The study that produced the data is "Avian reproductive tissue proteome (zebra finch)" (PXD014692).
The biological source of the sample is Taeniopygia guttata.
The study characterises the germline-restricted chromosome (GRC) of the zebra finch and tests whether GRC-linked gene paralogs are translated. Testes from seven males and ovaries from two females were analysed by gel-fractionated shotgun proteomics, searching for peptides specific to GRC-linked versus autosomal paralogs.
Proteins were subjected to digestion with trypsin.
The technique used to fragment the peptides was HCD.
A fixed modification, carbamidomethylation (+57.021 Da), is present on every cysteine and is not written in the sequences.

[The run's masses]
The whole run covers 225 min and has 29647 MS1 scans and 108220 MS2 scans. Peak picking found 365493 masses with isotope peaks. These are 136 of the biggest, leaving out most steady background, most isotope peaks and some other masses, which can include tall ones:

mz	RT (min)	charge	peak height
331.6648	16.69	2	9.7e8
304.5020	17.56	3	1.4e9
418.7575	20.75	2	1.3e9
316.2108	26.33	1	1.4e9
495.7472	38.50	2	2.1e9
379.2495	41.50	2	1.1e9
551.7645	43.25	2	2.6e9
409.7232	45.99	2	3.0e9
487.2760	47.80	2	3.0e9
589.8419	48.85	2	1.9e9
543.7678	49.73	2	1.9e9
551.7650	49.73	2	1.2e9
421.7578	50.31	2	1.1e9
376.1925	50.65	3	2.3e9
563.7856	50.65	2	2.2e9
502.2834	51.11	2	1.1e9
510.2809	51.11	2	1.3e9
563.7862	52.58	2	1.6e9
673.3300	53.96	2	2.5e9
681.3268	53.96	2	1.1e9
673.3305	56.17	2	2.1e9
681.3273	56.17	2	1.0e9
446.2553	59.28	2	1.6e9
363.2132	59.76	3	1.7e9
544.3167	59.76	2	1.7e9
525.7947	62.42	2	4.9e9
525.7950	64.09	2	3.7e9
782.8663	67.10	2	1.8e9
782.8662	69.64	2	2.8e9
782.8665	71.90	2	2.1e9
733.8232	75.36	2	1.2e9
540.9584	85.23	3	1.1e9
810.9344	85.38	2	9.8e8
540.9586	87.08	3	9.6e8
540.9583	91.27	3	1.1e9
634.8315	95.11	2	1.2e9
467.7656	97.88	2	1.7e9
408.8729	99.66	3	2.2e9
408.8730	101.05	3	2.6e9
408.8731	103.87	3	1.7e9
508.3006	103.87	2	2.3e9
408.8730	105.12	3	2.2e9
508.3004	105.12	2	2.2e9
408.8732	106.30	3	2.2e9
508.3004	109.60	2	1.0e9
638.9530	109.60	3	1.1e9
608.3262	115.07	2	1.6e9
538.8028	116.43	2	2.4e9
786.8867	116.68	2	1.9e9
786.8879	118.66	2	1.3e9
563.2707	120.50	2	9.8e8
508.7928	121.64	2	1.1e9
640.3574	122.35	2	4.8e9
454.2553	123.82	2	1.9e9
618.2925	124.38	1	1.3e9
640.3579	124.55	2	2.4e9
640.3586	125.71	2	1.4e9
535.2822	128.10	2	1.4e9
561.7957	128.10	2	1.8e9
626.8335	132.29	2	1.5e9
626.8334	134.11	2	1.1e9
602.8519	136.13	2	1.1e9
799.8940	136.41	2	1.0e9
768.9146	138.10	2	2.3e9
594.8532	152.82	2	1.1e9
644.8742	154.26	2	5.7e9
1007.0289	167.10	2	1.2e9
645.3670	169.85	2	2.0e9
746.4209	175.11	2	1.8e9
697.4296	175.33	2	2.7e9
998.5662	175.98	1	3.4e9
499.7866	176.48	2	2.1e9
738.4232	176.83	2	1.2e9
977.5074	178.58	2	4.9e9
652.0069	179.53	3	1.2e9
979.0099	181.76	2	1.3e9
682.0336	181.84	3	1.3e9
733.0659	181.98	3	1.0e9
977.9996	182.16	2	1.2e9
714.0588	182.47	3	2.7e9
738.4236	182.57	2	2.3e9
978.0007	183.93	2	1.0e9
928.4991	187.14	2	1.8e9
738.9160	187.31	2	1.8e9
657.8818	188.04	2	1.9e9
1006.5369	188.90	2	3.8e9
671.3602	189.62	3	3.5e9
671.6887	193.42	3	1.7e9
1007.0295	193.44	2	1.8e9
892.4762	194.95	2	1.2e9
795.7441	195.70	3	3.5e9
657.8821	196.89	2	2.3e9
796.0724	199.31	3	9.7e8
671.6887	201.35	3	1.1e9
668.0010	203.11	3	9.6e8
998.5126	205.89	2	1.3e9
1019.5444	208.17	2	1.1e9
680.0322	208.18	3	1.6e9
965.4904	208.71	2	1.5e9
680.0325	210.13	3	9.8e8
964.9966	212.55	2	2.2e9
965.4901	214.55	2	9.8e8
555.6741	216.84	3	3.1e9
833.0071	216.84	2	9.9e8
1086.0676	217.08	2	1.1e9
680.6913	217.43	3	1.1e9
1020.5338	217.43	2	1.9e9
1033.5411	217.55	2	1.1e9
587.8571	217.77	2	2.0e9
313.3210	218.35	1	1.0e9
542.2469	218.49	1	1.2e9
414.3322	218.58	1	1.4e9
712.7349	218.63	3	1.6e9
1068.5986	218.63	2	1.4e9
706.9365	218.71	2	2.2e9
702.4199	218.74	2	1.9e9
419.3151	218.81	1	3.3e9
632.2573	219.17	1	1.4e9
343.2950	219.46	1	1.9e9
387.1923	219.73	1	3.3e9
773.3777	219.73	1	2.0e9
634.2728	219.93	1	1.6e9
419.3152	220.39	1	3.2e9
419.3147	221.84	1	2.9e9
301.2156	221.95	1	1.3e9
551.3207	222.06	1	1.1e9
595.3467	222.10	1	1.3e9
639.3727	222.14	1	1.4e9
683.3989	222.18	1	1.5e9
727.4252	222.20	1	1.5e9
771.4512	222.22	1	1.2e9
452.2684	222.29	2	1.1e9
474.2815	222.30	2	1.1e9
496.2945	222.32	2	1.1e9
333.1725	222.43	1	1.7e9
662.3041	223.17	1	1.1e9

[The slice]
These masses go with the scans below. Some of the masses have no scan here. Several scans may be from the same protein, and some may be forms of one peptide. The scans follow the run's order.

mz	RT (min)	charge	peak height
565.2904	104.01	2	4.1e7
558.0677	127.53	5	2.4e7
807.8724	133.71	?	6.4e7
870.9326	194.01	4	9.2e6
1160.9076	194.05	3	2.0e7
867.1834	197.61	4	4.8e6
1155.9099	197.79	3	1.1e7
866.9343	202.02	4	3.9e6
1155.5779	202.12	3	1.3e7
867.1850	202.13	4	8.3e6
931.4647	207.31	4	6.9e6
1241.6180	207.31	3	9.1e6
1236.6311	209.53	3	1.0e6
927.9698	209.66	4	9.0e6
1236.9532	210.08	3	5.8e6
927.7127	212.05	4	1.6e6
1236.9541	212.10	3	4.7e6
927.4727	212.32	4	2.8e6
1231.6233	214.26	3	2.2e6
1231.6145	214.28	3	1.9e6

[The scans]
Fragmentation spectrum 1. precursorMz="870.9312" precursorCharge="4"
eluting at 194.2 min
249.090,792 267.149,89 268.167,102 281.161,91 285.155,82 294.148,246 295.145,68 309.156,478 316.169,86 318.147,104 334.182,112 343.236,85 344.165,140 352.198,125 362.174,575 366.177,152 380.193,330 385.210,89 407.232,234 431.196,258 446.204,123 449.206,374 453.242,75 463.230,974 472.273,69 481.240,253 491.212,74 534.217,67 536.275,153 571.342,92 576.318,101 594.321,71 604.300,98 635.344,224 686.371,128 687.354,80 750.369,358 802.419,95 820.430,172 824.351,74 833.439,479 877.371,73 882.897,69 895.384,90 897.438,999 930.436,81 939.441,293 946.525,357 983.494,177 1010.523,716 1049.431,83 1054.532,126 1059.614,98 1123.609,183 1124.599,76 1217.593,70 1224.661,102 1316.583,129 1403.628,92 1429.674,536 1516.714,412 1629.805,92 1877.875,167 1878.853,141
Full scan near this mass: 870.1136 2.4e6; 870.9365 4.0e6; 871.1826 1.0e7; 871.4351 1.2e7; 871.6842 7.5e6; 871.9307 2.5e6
Interpreted peaks:
294.148	y2 +M[Oxidation]K
407.232	y3 +L
536.275	y4 +E
635.344	y5 +V
750.369	y6 +D
897.438	y7 +F
1010.523	y8 +I
1123.609	y9 +L
1224.661	y10 +T
802.419	y14^2+
249.090	b2 +M[Oxidation]T
362.174	b3 +I
449.206	b4 +S
824.351	b7 +PDY
895.384	b8 +A
882.897	b17^2+
1877.875	b18 +I
939.441	b18^2+
343.236	y3-CH4SO
472.273	y4-CH4SO
571.342	y5-CH4SO
686.371	y6-CH4SO
833.439	y7-CH4SO
946.525	y8-CH4SO
1059.614	y9-CH4SO
344.165	b3-H2O
385.210	b4-CH4SO
431.196	b4-H2O
877.371	b8-H2O
930.436	b18-H2O^2+
334.182	a3
268.167	internal PGI
309.156	internal PPN
380.193	internal PPNA
481.240	internal PPNAT
491.212	internal FDVE
594.321	internal PPNATL
Rank 1: M[Oxidation]TISPDYAYGSTGHPGIIPPNATLIFDVELM[Oxidation]K
P(correct): 0.99
Source protein: peptidylprolyl isomerase (B5G2R5)

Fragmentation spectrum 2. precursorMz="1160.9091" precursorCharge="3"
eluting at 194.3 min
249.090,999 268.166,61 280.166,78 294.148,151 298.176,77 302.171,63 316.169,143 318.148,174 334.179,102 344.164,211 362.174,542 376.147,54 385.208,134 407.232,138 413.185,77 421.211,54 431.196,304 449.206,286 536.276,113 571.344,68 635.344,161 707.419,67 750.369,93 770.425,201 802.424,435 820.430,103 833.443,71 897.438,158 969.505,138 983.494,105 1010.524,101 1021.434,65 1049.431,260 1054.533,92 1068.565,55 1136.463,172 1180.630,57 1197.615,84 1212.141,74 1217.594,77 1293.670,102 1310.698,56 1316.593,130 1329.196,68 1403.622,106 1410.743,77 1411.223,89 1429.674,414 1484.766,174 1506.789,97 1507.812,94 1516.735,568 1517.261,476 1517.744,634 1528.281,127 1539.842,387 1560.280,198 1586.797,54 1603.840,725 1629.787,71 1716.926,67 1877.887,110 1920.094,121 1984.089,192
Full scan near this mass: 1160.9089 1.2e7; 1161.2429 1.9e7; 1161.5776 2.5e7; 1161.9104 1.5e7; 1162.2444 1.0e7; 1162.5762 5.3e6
Same neutral mass as scan 1, in a different charge state and at about the same time. Shared peaks include scan 1's y2, y3, y4, y5, y6, y7, y8 and y14^2+.
Interpreted peaks:
294.148	y2 +M[Oxidation]K
407.232	y3 +L
536.276	y4 +E
635.344	y5 +V
750.369	y6 +D
897.438	y7 +F
1010.524	y8 +I
1506.789	y13
1603.840	y14 +P
802.424	y14^2+
1716.926	y15 +I
1984.089	y18 +PGI
1212.141	y23^2+
1293.670	y24^2+ +Y
1329.196	y25^2+ +A
1560.280	y29^2+
249.090	b2 +M[Oxidation]T
362.174	b3 +I
449.206	b4 +S
1877.887	b18
571.344	y5-CH4SO
833.443	y7-CH4SO
1539.842	y14-CH4SO
1586.797	y14-NH3
770.425	y14-CH4SO^2+
1920.094	y18-CH4SO
1528.281	y29-CH4SO^2+
298.176	b3-CH4SO
344.164	b3-H2O
385.208	b4-CH4SO
431.196	b4-H2O
334.179	a3
421.211	a4
268.166	internal PGI
302.171	internal TIS
Rank 1: M[Oxidation]TISPDYAYGSTGHPGIIPPNATLIFDVELM[Oxidation]K
P(correct): 0.99
Source protein: peptidylprolyl isomerase (B5G2R5)

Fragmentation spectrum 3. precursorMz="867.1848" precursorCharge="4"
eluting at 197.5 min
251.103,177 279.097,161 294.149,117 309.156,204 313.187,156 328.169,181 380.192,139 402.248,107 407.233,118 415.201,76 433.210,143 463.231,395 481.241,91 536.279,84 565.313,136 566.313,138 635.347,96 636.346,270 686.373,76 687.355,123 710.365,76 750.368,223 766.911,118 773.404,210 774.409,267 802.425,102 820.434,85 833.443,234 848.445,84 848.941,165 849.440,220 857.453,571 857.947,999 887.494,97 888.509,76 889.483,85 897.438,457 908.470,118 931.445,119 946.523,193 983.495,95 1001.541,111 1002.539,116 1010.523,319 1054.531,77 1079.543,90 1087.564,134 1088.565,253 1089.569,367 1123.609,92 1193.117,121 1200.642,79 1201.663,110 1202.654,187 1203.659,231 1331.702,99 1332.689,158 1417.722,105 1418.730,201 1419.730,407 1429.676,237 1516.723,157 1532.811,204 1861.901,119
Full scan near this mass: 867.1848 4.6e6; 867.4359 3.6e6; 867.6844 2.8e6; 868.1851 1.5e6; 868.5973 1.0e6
Interpreted peaks:
294.149	y2 +M[Oxidation]K
407.233	y3 +L
536.279	y4 +E
635.347	y5 +V
750.368	y6 +D
897.438	y7 +F
1010.523	y8 +I
1123.609	y9 +L
802.425	y14^2+
1089.569	y20^2+
433.210	b4
1861.901	b18
931.445	b18^2+
686.373	y6-CH4SO
833.443	y7-CH4SO
946.523	y8-CH4SO
328.169	b3-H2O
415.201	b4-H2O
309.156	internal PPN
380.192	internal PPNA
481.241	internal PPNAT
636.346	y5 M+1
Rank 1: MTISPDYAYGSTGHPGIIPPNATLIFDVELM[Oxidation]K picked at isotope +1
P(correct): 0.90
Source protein: peptidylprolyl isomerase (B5G2R5)

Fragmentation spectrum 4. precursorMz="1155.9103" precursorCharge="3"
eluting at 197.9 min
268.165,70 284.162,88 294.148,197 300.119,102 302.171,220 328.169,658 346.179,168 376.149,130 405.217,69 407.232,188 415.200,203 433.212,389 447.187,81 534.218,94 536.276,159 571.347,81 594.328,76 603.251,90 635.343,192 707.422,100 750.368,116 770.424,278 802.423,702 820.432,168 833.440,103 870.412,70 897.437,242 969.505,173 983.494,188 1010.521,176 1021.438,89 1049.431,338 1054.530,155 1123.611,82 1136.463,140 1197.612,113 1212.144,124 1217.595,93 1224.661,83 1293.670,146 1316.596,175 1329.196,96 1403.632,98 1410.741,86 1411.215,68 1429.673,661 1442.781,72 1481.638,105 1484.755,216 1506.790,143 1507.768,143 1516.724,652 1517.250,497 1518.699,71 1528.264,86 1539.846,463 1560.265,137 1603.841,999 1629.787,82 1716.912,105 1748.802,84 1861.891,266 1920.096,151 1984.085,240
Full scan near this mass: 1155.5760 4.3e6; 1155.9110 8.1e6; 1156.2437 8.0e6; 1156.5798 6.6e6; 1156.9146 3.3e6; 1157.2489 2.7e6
Interpreted peaks:
294.148	y2 +M[Oxidation]K
407.232	y3 +L
536.276	y4 +E
635.343	y5 +V
750.368	y6 +D
897.437	y7 +F
1010.521	y8 +I
1123.611	y9 +L
1224.661	y10 +T
1506.790	y13 +PNA
1603.841	y14 +P
802.423	y14^2+
1716.912	y15 +I
1984.085	y18 +PGI
1212.144	y23^2+
1293.670	y24^2+ +Y
1329.196	y25^2+ +A
1410.741	y26^2+ +Y
1560.265	y29^2+ +SPD
346.179	b3 +MTI
433.212	b4 +S
1481.638	b14
1748.802	b17 +PGI
1861.891	b18 +I
571.347	y5-CH4SO
833.440	y7-CH4SO
1442.781	y13-CH4SO
1539.846	y14-CH4SO
770.424	y14-CH4SO^2+
1920.096	y18-CH4SO
1507.768	y28-H2O^2+
328.169	b3-H2O
415.200	b4-H2O
405.217	a4
268.165	internal PGI
284.162	internal TIS-H2O
300.119	internal SPD
302.171	internal TIS
376.149	internal PDY
447.187	internal PDYA
594.328	internal PPNATL
Rank 1: MTISPDYAYGSTGHPGIIPPNATLIFDVELM[Oxidation]K picked at isotope +1
P(correct): 0.99
Source protein: peptidylprolyl isomerase (B5G2R5)

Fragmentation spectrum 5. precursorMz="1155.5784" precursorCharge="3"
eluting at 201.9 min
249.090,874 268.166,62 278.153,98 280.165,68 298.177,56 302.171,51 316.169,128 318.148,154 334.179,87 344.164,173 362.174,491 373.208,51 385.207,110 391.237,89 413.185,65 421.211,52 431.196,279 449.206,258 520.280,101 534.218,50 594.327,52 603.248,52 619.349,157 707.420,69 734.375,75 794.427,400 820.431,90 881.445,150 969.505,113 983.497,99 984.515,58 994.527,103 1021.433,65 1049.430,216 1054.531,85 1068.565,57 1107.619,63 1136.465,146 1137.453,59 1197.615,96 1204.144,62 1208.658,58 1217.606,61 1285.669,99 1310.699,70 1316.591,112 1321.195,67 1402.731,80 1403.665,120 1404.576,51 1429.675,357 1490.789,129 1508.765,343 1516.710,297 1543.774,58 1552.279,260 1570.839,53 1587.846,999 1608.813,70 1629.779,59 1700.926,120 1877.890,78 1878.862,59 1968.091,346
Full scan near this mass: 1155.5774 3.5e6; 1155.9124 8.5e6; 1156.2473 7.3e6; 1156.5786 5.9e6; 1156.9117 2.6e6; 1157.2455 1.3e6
Relative to scan 1, this peptide measures about 15.98 Da lighter. The peaks in common include that scan's b2, b3, b4 and b18. Moved by the same mass: that scan's y4 to 520.280, y5 to 619.349, y6 to 734.375, y7 to 881.445, y8 to 994.527.
Interpreted peaks:
278.153	y2 +MK
391.237	y3 +L
520.280	y4 +E
619.349	y5 +V
734.375	y6 +D
881.445	y7 +F
994.527	y8 +I
1107.619	y9 +L
1208.658	y10 +T
1490.789	y13 +PNA
1587.846	y14 +P
794.427	y14^2+
1700.926	y15 +I
1968.091	y18 +PGI
1204.144	y23^2+
1285.669	y24^2+ +Y
1321.195	y25^2+ +A
1402.731	y26^2+ +Y
1508.765	y28^2+ +PD
1552.279	y29^2+ +S
1608.813	y30^2+ +I
249.090	b2 +M[Oxidation]T
362.174	b3 +I
449.206	b4 +S
1877.890	b18
1543.774	y29-NH3^2+
298.177	b3-CH4SO
344.164	b3-H2O
385.207	b4-CH4SO
431.196	b4-H2O
334.179	a3
421.211	a4
268.166	internal PGI
302.171	internal TIS
594.327	internal PPNATL
Rank 1: M[Oxidation]TISPDYAYGSTGHPGIIPPNATLIFDVELMK
P(correct): 0.99
Source protein: peptidylprolyl isomerase (B5G2R5)

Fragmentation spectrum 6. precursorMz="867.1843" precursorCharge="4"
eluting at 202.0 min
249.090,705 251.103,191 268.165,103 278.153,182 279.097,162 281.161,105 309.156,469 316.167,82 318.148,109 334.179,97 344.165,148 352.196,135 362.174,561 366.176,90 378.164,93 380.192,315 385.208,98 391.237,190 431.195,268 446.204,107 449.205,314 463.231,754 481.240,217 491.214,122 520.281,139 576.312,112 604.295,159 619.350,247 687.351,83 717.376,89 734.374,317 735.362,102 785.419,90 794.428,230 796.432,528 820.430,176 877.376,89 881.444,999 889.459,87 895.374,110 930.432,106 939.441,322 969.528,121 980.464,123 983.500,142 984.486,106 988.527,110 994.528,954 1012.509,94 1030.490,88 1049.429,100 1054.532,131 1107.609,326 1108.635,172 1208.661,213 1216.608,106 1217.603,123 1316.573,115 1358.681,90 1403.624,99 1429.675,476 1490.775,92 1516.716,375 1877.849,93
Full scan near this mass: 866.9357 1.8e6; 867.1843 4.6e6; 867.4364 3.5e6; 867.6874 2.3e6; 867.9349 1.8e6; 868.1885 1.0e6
Interpreted peaks:
278.153	y2 +MK
391.237	y3 +L
520.281	y4 +E
619.350	y5 +V
734.374	y6 +D
881.444	y7 +F
994.528	y8 +I
1107.609	y9 +L
1208.661	y10 +T
1490.775	y13 +PNA
794.428	y14^2+ +P
249.090	b2 +M[Oxidation]T
362.174	b3 +I
449.205	b4 +S
939.441	b18^2+
785.419	y14-H2O^2+
344.165	b3-H2O
385.208	b4-CH4SO
431.195	b4-H2O
877.376	b8-H2O
930.432	b18-H2O^2+
334.179	a3
251.103	internal DY-CO
268.165	internal PGI
279.097	internal DY
309.156	internal PPN
380.192	internal PPNA
481.240	internal PPNAT
491.214	internal FDVE
Rank 1: M[Oxidation]TISPDYAYGSTGHPGIIPPNATLIFDVELMK picked at isotope +1
P(correct): 0.90
Source protein: peptidylprolyl isomerase (B5G2R5)

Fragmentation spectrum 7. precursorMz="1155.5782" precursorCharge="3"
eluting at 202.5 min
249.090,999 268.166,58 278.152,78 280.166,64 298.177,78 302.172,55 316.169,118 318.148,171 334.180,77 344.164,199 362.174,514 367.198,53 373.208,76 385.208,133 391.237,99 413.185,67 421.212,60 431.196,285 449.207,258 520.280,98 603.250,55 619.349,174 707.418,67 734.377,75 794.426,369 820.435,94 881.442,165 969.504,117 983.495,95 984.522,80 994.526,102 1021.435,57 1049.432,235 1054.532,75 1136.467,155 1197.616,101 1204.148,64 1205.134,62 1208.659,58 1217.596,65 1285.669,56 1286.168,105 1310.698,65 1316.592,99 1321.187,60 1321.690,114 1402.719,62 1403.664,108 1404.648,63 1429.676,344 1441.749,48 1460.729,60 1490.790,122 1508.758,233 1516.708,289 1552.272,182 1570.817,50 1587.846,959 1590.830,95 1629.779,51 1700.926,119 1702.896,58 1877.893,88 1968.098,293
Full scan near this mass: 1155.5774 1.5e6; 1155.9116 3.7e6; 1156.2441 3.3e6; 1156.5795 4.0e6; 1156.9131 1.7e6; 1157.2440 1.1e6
The same precursor as scan 5. The peaks in common include scan 5's y15, y18, y23^2+, y24^2+, y25^2+, y26^2+, y28^2+ and y29^2+.
Interpreted peaks:
278.152	y2 +MK
391.237	y3 +L
520.280	y4 +E
619.349	y5 +V
734.377	y6 +D
881.442	y7 +F
994.526	y8 +I
1208.659	y10 +TL
1490.790	y13 +PNA
1587.846	y14 +P
794.426	y14^2+
1700.926	y15 +I
1968.098	y18 +PGI
1204.148	y23^2+
1285.669	y24^2+ +Y
1321.187	y25^2+ +A
1402.719	y26^2+ +Y
1508.758	y28^2+ +PD
1552.272	y29^2+ +S
249.090	b2 +M[Oxidation]T
362.174	b3 +I
449.207	b4 +S
1570.817	y14-NH3
298.177	b3-CH4SO
344.164	b3-H2O
385.208	b4-CH4SO
431.196	b4-H2O
334.180	a3
421.212	a4
268.166	internal PGI
302.172	internal TIS
1286.168	y24^2+ M+1
1321.690	y25^2+ M+1
Rank 1: M[Oxidation]TISPDYAYGSTGHPGIIPPNATLIFDVELMK
P(correct): 0.99
Source protein: peptidylprolyl isomerase (B5G2R5)

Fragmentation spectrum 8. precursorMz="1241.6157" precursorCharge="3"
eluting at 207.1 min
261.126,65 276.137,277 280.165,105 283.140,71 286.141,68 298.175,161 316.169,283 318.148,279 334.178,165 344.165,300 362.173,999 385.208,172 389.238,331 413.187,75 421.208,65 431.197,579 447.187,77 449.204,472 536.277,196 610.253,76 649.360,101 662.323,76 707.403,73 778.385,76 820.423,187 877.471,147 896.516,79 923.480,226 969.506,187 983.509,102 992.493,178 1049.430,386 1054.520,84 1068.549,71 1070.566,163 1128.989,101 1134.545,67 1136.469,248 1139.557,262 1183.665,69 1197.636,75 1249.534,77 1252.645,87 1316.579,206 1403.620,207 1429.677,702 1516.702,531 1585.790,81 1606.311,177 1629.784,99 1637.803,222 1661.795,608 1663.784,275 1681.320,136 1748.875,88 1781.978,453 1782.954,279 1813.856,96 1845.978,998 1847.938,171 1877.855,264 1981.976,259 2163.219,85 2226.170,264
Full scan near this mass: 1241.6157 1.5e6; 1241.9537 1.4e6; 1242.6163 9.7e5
Relative to scan 2, the neutral mass is about 242.12 Da heavier. Shared peaks include scan 2's b3, b4 and b18. Shifted by that mass: that scan's y2 to 536.277 (y4 here), y3 to 649.360 (y5 here), y5 to 877.471 (y7 here), y6 to 992.493 (y8 here), y7 to 1139.557 (y9 here).
Interpreted peaks:
389.238	y3 +KLE
536.277	y4 +M[Oxidation]
649.360	y5 +L
877.471	y7 +VE
992.493	y8 +D
1139.557	y9 +F
1252.645	y10 +I
1845.978	y16
923.480	y16^2+
2226.170	y20
1637.803	y30^2+
1681.320	y31^2+ +S
362.173	b3 +M[Oxidation]TI
449.204	b4 +S
1877.855	b18
298.175	b3-CH4SO
344.165	b3-H2O
385.208	b4-CH4SO
431.197	b4-H2O
1585.790	b30-NH3^2+
334.178	a3
421.208	a4
261.126	internal LM[Oxidation]
276.137	internal M[Oxidation]K
283.140	internal PNA
447.187	internal PDYA
Rank 1: M[Oxidation]TISPDYAYGSTGHPGIIPPNATLIFDVELM[Oxidation]KLE
P(correct): 0.90
Source protein: peptidylprolyl isomerase (B5G2R5)

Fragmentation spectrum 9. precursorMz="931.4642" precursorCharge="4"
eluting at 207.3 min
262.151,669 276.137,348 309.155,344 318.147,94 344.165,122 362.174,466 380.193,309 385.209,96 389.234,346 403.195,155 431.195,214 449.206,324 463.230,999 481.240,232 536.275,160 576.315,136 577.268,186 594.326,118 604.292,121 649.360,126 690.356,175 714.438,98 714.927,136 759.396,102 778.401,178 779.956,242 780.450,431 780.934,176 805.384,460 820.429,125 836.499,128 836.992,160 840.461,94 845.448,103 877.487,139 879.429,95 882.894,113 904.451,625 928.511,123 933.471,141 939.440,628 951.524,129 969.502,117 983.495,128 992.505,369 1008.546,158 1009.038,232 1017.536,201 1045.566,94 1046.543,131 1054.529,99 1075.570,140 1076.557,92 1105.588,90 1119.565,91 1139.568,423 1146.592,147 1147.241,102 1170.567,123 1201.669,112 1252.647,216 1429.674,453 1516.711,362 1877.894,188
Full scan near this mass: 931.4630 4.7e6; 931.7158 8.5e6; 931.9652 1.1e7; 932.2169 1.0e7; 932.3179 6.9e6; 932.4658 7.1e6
Same neutral mass as scan 8, in a different charge state and at about the same time. Shared peaks include scan 8's b4, b18, y3, y4, y5, y8, y9 and y10.
Interpreted peaks:
389.234	y3 +KLE
536.275	y4 +M[Oxidation]
649.360	y5 +L
778.401	y6 +E
992.505	y8 +DV
1139.568	y9 +F
1252.647	y10 +I
362.174	b3 +M[Oxidation]TI
449.206	b4 +S
882.894	b17^2+
1877.894	b18 +I
939.440	b18^2+
1075.570	y9-CH4SO
344.165	b3-H2O
385.209	b4-CH4SO
431.195	b4-H2O
1170.567	b23-H2O^2+
309.155	internal PPN
380.193	internal PPNA
481.240	internal PPNAT
594.326	internal PPNATL
Rank 1: M[Oxidation]TISPDYAYGSTGHPGIIPPNATLIFDVELM[Oxidation]KLE
P(correct): 0.90
Source protein: peptidylprolyl isomerase (B5G2R5)

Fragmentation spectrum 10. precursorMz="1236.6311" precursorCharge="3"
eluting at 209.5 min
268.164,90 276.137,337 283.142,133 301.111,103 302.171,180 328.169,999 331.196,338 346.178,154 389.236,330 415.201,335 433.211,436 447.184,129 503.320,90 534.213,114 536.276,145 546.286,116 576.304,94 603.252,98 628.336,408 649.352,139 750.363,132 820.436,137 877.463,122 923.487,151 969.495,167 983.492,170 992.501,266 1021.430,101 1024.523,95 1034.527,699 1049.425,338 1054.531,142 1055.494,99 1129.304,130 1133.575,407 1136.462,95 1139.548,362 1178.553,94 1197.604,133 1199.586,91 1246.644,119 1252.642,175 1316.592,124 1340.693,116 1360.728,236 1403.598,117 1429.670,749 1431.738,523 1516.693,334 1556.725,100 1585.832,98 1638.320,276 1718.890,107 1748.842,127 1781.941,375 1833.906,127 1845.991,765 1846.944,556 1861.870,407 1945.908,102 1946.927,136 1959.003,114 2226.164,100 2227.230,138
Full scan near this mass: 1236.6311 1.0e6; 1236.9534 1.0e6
Relative to scan 8, the neutral mass is about 14.95 Da lighter. The peaks in common include scan 8's y3, y4, y5, y7, y8, y9 and y10.
Interpreted peaks:
389.236	y3 +KLE
536.276	y4 +M[Oxidation]
649.352	y5 +L
877.463	y7 +VE
992.501	y8 +D
1139.548	y9 +F
1252.642	y10 +I
1846.944	y16
2227.230	y20
1638.320	y30^2+
346.178	b3 +MTI
433.211	b4 +S
1861.870	b18
328.169	b3-H2O
415.201	b4-H2O
268.164	internal PGI
302.171	internal TIS
447.184	internal PDYA
Rank 1: MTISPDYAYGSTGHPGIIPPN[Deamidated]ATLIFDVELM[Oxidation]KLE
P(correct): 0.55
Could also be: MTISPDYAYGSTGHPGIIPPNATLIFDVELM[Oxidation]KLE picked at isotope +1 - 0.30
A deamidated peptide is hard to tell from a heavier isotope of the unmodified one.
Source protein: peptidylprolyl isomerase (B5G2R5)

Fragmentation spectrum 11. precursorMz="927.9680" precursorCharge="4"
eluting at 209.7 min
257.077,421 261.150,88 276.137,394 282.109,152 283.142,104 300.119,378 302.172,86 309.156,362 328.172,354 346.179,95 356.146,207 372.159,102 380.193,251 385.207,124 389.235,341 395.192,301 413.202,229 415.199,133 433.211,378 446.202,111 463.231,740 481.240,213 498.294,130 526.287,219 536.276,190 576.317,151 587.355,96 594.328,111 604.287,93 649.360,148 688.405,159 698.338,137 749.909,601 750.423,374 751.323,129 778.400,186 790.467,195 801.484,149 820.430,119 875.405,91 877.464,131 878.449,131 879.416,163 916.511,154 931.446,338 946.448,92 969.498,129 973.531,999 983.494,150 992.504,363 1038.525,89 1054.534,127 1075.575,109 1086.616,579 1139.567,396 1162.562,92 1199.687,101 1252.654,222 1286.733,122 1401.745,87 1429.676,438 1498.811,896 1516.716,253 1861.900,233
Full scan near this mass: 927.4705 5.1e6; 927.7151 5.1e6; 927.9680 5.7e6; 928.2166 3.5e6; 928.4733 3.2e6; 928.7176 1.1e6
Interpreted peaks:
261.150	y2 +LE
389.235	y3 +K
536.276	y4 +M[Oxidation]
649.360	y5 +L
778.400	y6 +E
877.464	y7 +V
992.504	y8 +D
1139.567	y9 +F
1252.654	y10 +I
346.179	b3 +MTI
433.211	b4 +S
1861.900	b18
931.446	b18^2+
1075.575	y9-CH4SO
328.172	b3-H2O
415.199	b4-H2O
1162.562	b23-H2O^2+
282.109	internal SPD-H2O
283.142	internal PNA
300.119	internal SPD
302.172	internal TIS
309.156	internal PPN
380.193	internal PPNA
413.202	internal ISPD
481.240	internal PPNAT
594.328	internal PPNATL
Rank 1: MTISPDYAYGSTGHPGIIPPNATLIFDVELM[Oxidation]KLE picked at isotope +2
P(correct): 0.85
Source protein: peptidylprolyl isomerase (B5G2R5)

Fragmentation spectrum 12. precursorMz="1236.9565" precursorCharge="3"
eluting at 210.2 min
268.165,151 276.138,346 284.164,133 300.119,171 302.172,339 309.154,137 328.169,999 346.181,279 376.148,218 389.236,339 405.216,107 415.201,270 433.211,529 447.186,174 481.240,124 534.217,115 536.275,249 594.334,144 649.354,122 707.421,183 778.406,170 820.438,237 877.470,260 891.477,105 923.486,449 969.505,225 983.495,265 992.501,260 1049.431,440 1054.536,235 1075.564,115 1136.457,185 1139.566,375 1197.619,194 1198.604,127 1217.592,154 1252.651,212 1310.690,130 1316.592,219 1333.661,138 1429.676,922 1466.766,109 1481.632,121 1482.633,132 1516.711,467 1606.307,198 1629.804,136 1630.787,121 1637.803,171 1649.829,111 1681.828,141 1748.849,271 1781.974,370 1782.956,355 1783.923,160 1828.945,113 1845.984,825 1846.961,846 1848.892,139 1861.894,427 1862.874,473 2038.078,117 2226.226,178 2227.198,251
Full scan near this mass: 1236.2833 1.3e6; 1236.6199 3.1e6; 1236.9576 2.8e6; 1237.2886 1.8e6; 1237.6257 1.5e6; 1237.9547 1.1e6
Interpreted peaks:
389.236	y3 +KLE
536.275	y4 +M[Oxidation]
649.354	y5 +L
778.406	y6 +E
877.470	y7 +V
992.501	y8 +D
1139.566	y9 +F
1252.651	y10 +I
1466.766	y12 +TL
1845.984	y16
923.486	y16^2+
2226.226	y20
1637.803	y30^2+
346.181	b3 +MTI
433.211	b4 +S
1481.632	b14
1861.894	b18
1075.564	y9-CH4SO
1781.974	y16-CH4SO
1828.945	y16-NH3
328.169	b3-H2O
415.201	b4-H2O
405.216	a4
268.165	internal PGI
300.119	internal SPD
302.172	internal TIS
309.154	internal PPN
376.148	internal PDY
447.186	internal PDYA
481.240	internal PPNAT
1482.633	b14 M+1
Rank 1: MTISPDYAYGSTGHPGIIPPNATLIFDVELM[Oxidation]KLE picked at isotope +2
P(correct): 0.85
Source protein: peptidylprolyl isomerase (B5G2R5)

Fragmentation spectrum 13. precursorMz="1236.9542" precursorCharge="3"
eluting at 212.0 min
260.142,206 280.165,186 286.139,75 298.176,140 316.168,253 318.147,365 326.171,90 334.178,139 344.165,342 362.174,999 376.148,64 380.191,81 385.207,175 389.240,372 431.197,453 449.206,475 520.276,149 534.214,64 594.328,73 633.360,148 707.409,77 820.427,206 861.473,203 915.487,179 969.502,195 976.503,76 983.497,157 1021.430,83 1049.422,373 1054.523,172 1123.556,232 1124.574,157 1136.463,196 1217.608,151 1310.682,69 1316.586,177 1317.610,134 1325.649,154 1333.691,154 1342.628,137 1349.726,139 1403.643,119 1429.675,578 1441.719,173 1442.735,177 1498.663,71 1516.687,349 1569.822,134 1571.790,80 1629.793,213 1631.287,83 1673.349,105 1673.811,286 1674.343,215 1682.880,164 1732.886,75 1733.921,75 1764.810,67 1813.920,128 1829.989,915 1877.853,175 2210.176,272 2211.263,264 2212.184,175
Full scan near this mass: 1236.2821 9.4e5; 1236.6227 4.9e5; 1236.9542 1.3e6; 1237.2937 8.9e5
Interpreted peaks:
389.240	y3 +KLE
520.276	y4 +M
633.360	y5 +L
861.473	y7 +VE
976.503	y8 +D
1123.556	y9 +F
1349.726	y11 +LI
1732.886	y15
1829.989	y16 +P
915.487	y16^2+
2210.176	y20
1629.793	y30^2+
1673.349	y31^2+ +S
362.174	b3 +M[Oxidation]TI
449.206	b4 +S
1764.810	b17
1877.853	b18 +I
298.176	b3-CH4SO
344.165	b3-H2O
385.207	b4-CH4SO
431.197	b4-H2O
334.178	a3
260.142	internal MK
376.148	internal PDY
380.191	internal PPNA
594.328	internal PPNATL
Rank 1: M[Oxidation]TISPDYAYGSTGHPGIIPPNATLIFDVELMKLE picked at isotope +2
P(correct): 0.90
Source protein: peptidylprolyl isomerase (B5G2R5)

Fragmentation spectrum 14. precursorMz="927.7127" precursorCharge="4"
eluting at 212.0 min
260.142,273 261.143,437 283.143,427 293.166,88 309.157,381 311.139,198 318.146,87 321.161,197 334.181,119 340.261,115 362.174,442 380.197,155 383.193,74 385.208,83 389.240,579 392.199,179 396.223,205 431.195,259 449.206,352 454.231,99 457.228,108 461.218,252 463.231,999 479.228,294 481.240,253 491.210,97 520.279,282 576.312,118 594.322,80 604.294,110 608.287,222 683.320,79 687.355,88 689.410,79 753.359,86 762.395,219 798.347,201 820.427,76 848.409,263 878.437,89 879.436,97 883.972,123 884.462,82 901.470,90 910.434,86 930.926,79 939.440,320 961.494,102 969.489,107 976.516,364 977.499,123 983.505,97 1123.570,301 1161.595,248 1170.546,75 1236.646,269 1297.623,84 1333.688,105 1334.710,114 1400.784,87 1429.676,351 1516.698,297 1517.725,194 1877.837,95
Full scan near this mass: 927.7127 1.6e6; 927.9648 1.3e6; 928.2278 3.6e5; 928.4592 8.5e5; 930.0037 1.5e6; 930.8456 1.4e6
Interpreted peaks:
261.143	y2 +LE
389.240	y3 +K
520.279	y4 +M
1123.570	y9
1236.646	y10 +I
362.174	b3 +M[Oxidation]TI
449.206	b4 +S
939.440	b18^2+
385.208	b4-CH4SO
431.195	b4-H2O
1170.546	b23-H2O^2+
334.181	a3
309.157	internal PPN
457.228	internal DVEL
481.240	internal PPNAT
491.210	internal FDVE
594.322	internal PPNATL
Rank 1: M[Oxidation]TISPDYAYGSTGHPGIIPPNATLIFDVELMKLE picked at isotope +1
P(correct): 0.55
Could also be: M[Oxidation]TISPDYAYGSTGHPGIIPPN[Deamidated]ATLIFDVELMKLE - 0.35
A deamidated peptide is hard to tell from a heavier isotope of the unmodified one.
Source protein: peptidylprolyl isomerase (B5G2R5)

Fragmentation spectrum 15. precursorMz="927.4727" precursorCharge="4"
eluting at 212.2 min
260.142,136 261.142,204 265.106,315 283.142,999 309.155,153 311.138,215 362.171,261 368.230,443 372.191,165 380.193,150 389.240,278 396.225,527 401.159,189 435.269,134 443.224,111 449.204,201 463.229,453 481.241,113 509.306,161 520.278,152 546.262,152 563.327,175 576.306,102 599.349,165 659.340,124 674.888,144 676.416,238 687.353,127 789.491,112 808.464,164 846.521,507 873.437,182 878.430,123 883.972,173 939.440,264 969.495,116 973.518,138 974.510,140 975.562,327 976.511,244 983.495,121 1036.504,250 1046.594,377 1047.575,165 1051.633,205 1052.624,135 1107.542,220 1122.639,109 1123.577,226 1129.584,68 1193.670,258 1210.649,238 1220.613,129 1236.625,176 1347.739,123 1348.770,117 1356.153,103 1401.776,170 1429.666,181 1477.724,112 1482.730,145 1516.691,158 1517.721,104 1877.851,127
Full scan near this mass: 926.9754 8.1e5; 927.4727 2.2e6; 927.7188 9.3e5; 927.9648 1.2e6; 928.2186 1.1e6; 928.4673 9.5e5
Relative to scan 8, the neutral mass is about 15.96 Da lighter. Recurring here: scan 8's b3, b4, b18 and y3. Moved by the same mass: that scan's y8 to 976.511, y9 to 1123.577.
Interpreted peaks:
261.142	y2 +LE
389.240	y3 +K
520.278	y4 +M
976.511	y8
1123.577	y9 +F
362.171	b3 +M[Oxidation]TI
449.204	b4 +S
546.262	b5 +P
1877.851	b18
939.440	b18^2+
1036.504	b20^2+ +PP
Rank 1: M[Oxidation]TISPDYAYGSTGHPGIIPPNATLIFDVELMKLE
P(correct): 0.90
Source protein: peptidylprolyl isomerase (B5G2R5)

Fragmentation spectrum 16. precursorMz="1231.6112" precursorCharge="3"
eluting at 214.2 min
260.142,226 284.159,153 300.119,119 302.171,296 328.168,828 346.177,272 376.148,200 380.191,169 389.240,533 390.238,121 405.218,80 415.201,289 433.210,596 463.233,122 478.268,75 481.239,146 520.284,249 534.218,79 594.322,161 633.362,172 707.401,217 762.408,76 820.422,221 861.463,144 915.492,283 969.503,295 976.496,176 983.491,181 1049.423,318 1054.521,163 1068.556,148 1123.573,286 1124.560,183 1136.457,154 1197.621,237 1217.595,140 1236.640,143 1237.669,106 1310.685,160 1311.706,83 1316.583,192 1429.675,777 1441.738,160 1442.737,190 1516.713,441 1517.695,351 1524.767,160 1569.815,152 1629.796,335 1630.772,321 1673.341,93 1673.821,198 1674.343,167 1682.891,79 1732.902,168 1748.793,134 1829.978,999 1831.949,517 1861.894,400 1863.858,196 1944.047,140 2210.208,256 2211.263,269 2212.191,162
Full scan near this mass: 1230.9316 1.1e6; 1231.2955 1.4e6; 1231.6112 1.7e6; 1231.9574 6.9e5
Interpreted peaks:
389.240	y3 +KLE
520.284	y4 +M
633.362	y5 +L
762.408	y6 +E
861.463	y7 +V
976.496	y8 +D
1123.573	y9 +F
1236.640	y10 +I
1732.902	y15
1829.978	y16 +P
915.492	y16^2+
2210.208	y20
1629.796	y30^2+
1673.341	y31^2+ +S
346.177	b3 +MTI
433.210	b4 +S
1748.793	b17
1861.894	b18 +I
328.168	b3-H2O
415.201	b4-H2O
405.218	a4
260.142	internal MK
284.159	internal TIS-H2O
300.119	internal SPD
302.171	internal TIS
376.148	internal PDY
380.191	internal PPNA
481.239	internal PPNAT
594.322	internal PPNATL
Rank 1: MTISPDYAYGSTGHPGIIPPNATLIFDVELMKLE picked at isotope +2
P(correct): 0.90
Source protein: peptidylprolyl isomerase (B5G2R5)

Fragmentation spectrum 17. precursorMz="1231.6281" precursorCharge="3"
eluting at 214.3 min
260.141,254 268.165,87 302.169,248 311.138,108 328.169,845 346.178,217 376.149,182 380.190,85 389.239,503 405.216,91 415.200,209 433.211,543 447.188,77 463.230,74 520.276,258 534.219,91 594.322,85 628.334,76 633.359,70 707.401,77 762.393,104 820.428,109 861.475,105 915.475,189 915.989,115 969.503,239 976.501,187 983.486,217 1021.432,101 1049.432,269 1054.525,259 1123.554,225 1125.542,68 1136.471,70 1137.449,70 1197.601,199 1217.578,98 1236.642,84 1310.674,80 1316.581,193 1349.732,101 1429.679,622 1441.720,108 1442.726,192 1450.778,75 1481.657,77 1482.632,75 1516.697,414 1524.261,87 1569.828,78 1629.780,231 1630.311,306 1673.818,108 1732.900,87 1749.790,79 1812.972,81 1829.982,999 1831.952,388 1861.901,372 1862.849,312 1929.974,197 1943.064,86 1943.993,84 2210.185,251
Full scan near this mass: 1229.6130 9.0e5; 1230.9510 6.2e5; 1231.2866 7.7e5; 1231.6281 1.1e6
Interpreted peaks:
389.239	y3 +KLE
520.276	y4 +M
633.359	y5 +L
762.393	y6 +E
861.475	y7 +V
976.501	y8 +D
1123.554	y9 +F
1236.642	y10 +I
1349.732	y11 +L
1450.778	y12 +T
1732.900	y15 +PNA
1829.982	y16 +P
915.475	y16^2+
1943.064	y17 +I
2210.185	y20 +PGI
346.178	b3 +MTI
433.211	b4 +S
1481.657	b14
1861.901	b18
1812.972	y16-NH3
328.169	b3-H2O
415.200	b4-H2O
405.216	a4
260.141	internal MK
268.165	internal PGI
302.169	internal TIS
376.149	internal PDY
380.190	internal PPNA
447.188	internal PDYA
594.322	internal PPNATL
Rank 1: MTISPDYAYGSTGHPGIIPPNATLIFDVELMKLE picked at isotope +2
P(correct): 0.90
Source protein: peptidylprolyl isomerase (B5G2R5)

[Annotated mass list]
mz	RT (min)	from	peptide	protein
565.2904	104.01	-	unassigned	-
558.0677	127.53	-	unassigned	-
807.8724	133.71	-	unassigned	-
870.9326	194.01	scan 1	M[Oxidation]TISPDYAYGSTGHPGIIPPNATLIFDVELM[Oxidation]K	peptidylprolyl isomerase (B5G2R5)
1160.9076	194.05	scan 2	M[Oxidation]TISPDYAYGSTGHPGIIPPNATLIFDVELM[Oxidation]K	peptidylprolyl isomerase (B5G2R5)
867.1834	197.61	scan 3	MTISPDYAYGSTGHPGIIPPNATLIFDVELM[Oxidation]K picked at isotope +1	peptidylprolyl isomerase (B5G2R5)
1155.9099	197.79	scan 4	MTISPDYAYGSTGHPGIIPPNATLIFDVELM[Oxidation]K picked at isotope +1	peptidylprolyl isomerase (B5G2R5)
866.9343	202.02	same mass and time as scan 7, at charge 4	M[Oxidation]TISPDYAYGSTGHPGIIPPNATLIFDVELMK	peptidylprolyl isomerase (B5G2R5)
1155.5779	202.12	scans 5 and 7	M[Oxidation]TISPDYAYGSTGHPGIIPPNATLIFDVELMK	peptidylprolyl isomerase (B5G2R5)
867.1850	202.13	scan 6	M[Oxidation]TISPDYAYGSTGHPGIIPPNATLIFDVELMK picked at isotope +1	peptidylprolyl isomerase (B5G2R5)
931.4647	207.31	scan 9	M[Oxidation]TISPDYAYGSTGHPGIIPPNATLIFDVELM[Oxidation]KLE	peptidylprolyl isomerase (B5G2R5)
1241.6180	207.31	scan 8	M[Oxidation]TISPDYAYGSTGHPGIIPPNATLIFDVELM[Oxidation]KLE	peptidylprolyl isomerase (B5G2R5)
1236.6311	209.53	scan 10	MTISPDYAYGSTGHPGIIPPN[Deamidated]ATLIFDVELM[Oxidation]KLE (uncertain)	peptidylprolyl isomerase (B5G2R5)
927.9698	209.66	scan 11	MTISPDYAYGSTGHPGIIPPNATLIFDVELM[Oxidation]KLE picked at isotope +2	peptidylprolyl isomerase (B5G2R5)
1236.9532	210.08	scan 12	MTISPDYAYGSTGHPGIIPPNATLIFDVELM[Oxidation]KLE picked at isotope +2	peptidylprolyl isomerase (B5G2R5)
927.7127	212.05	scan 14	M[Oxidation]TISPDYAYGSTGHPGIIPPNATLIFDVELMKLE picked at isotope +1 (uncertain)	peptidylprolyl isomerase (B5G2R5)
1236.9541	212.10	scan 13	M[Oxidation]TISPDYAYGSTGHPGIIPPNATLIFDVELMKLE picked at isotope +2	peptidylprolyl isomerase (B5G2R5)
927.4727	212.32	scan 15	M[Oxidation]TISPDYAYGSTGHPGIIPPNATLIFDVELMKLE	peptidylprolyl isomerase (B5G2R5)
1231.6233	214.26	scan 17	MTISPDYAYGSTGHPGIIPPNATLIFDVELMKLE picked at isotope +2	peptidylprolyl isomerase (B5G2R5)
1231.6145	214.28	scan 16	MTISPDYAYGSTGHPGIIPPNATLIFDVELMKLE picked at isotope +2	peptidylprolyl isomerase (B5G2R5)

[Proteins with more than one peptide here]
- Scans 1, 2, 3, 4, 5, 6, 7, 8, 9, 10, 11, 12, 13, 14, 15, 16 and 17: 2 peptides of peptidylprolyl isomerase (B5G2R5). These scans cover residues 75-108 of its 108 residues.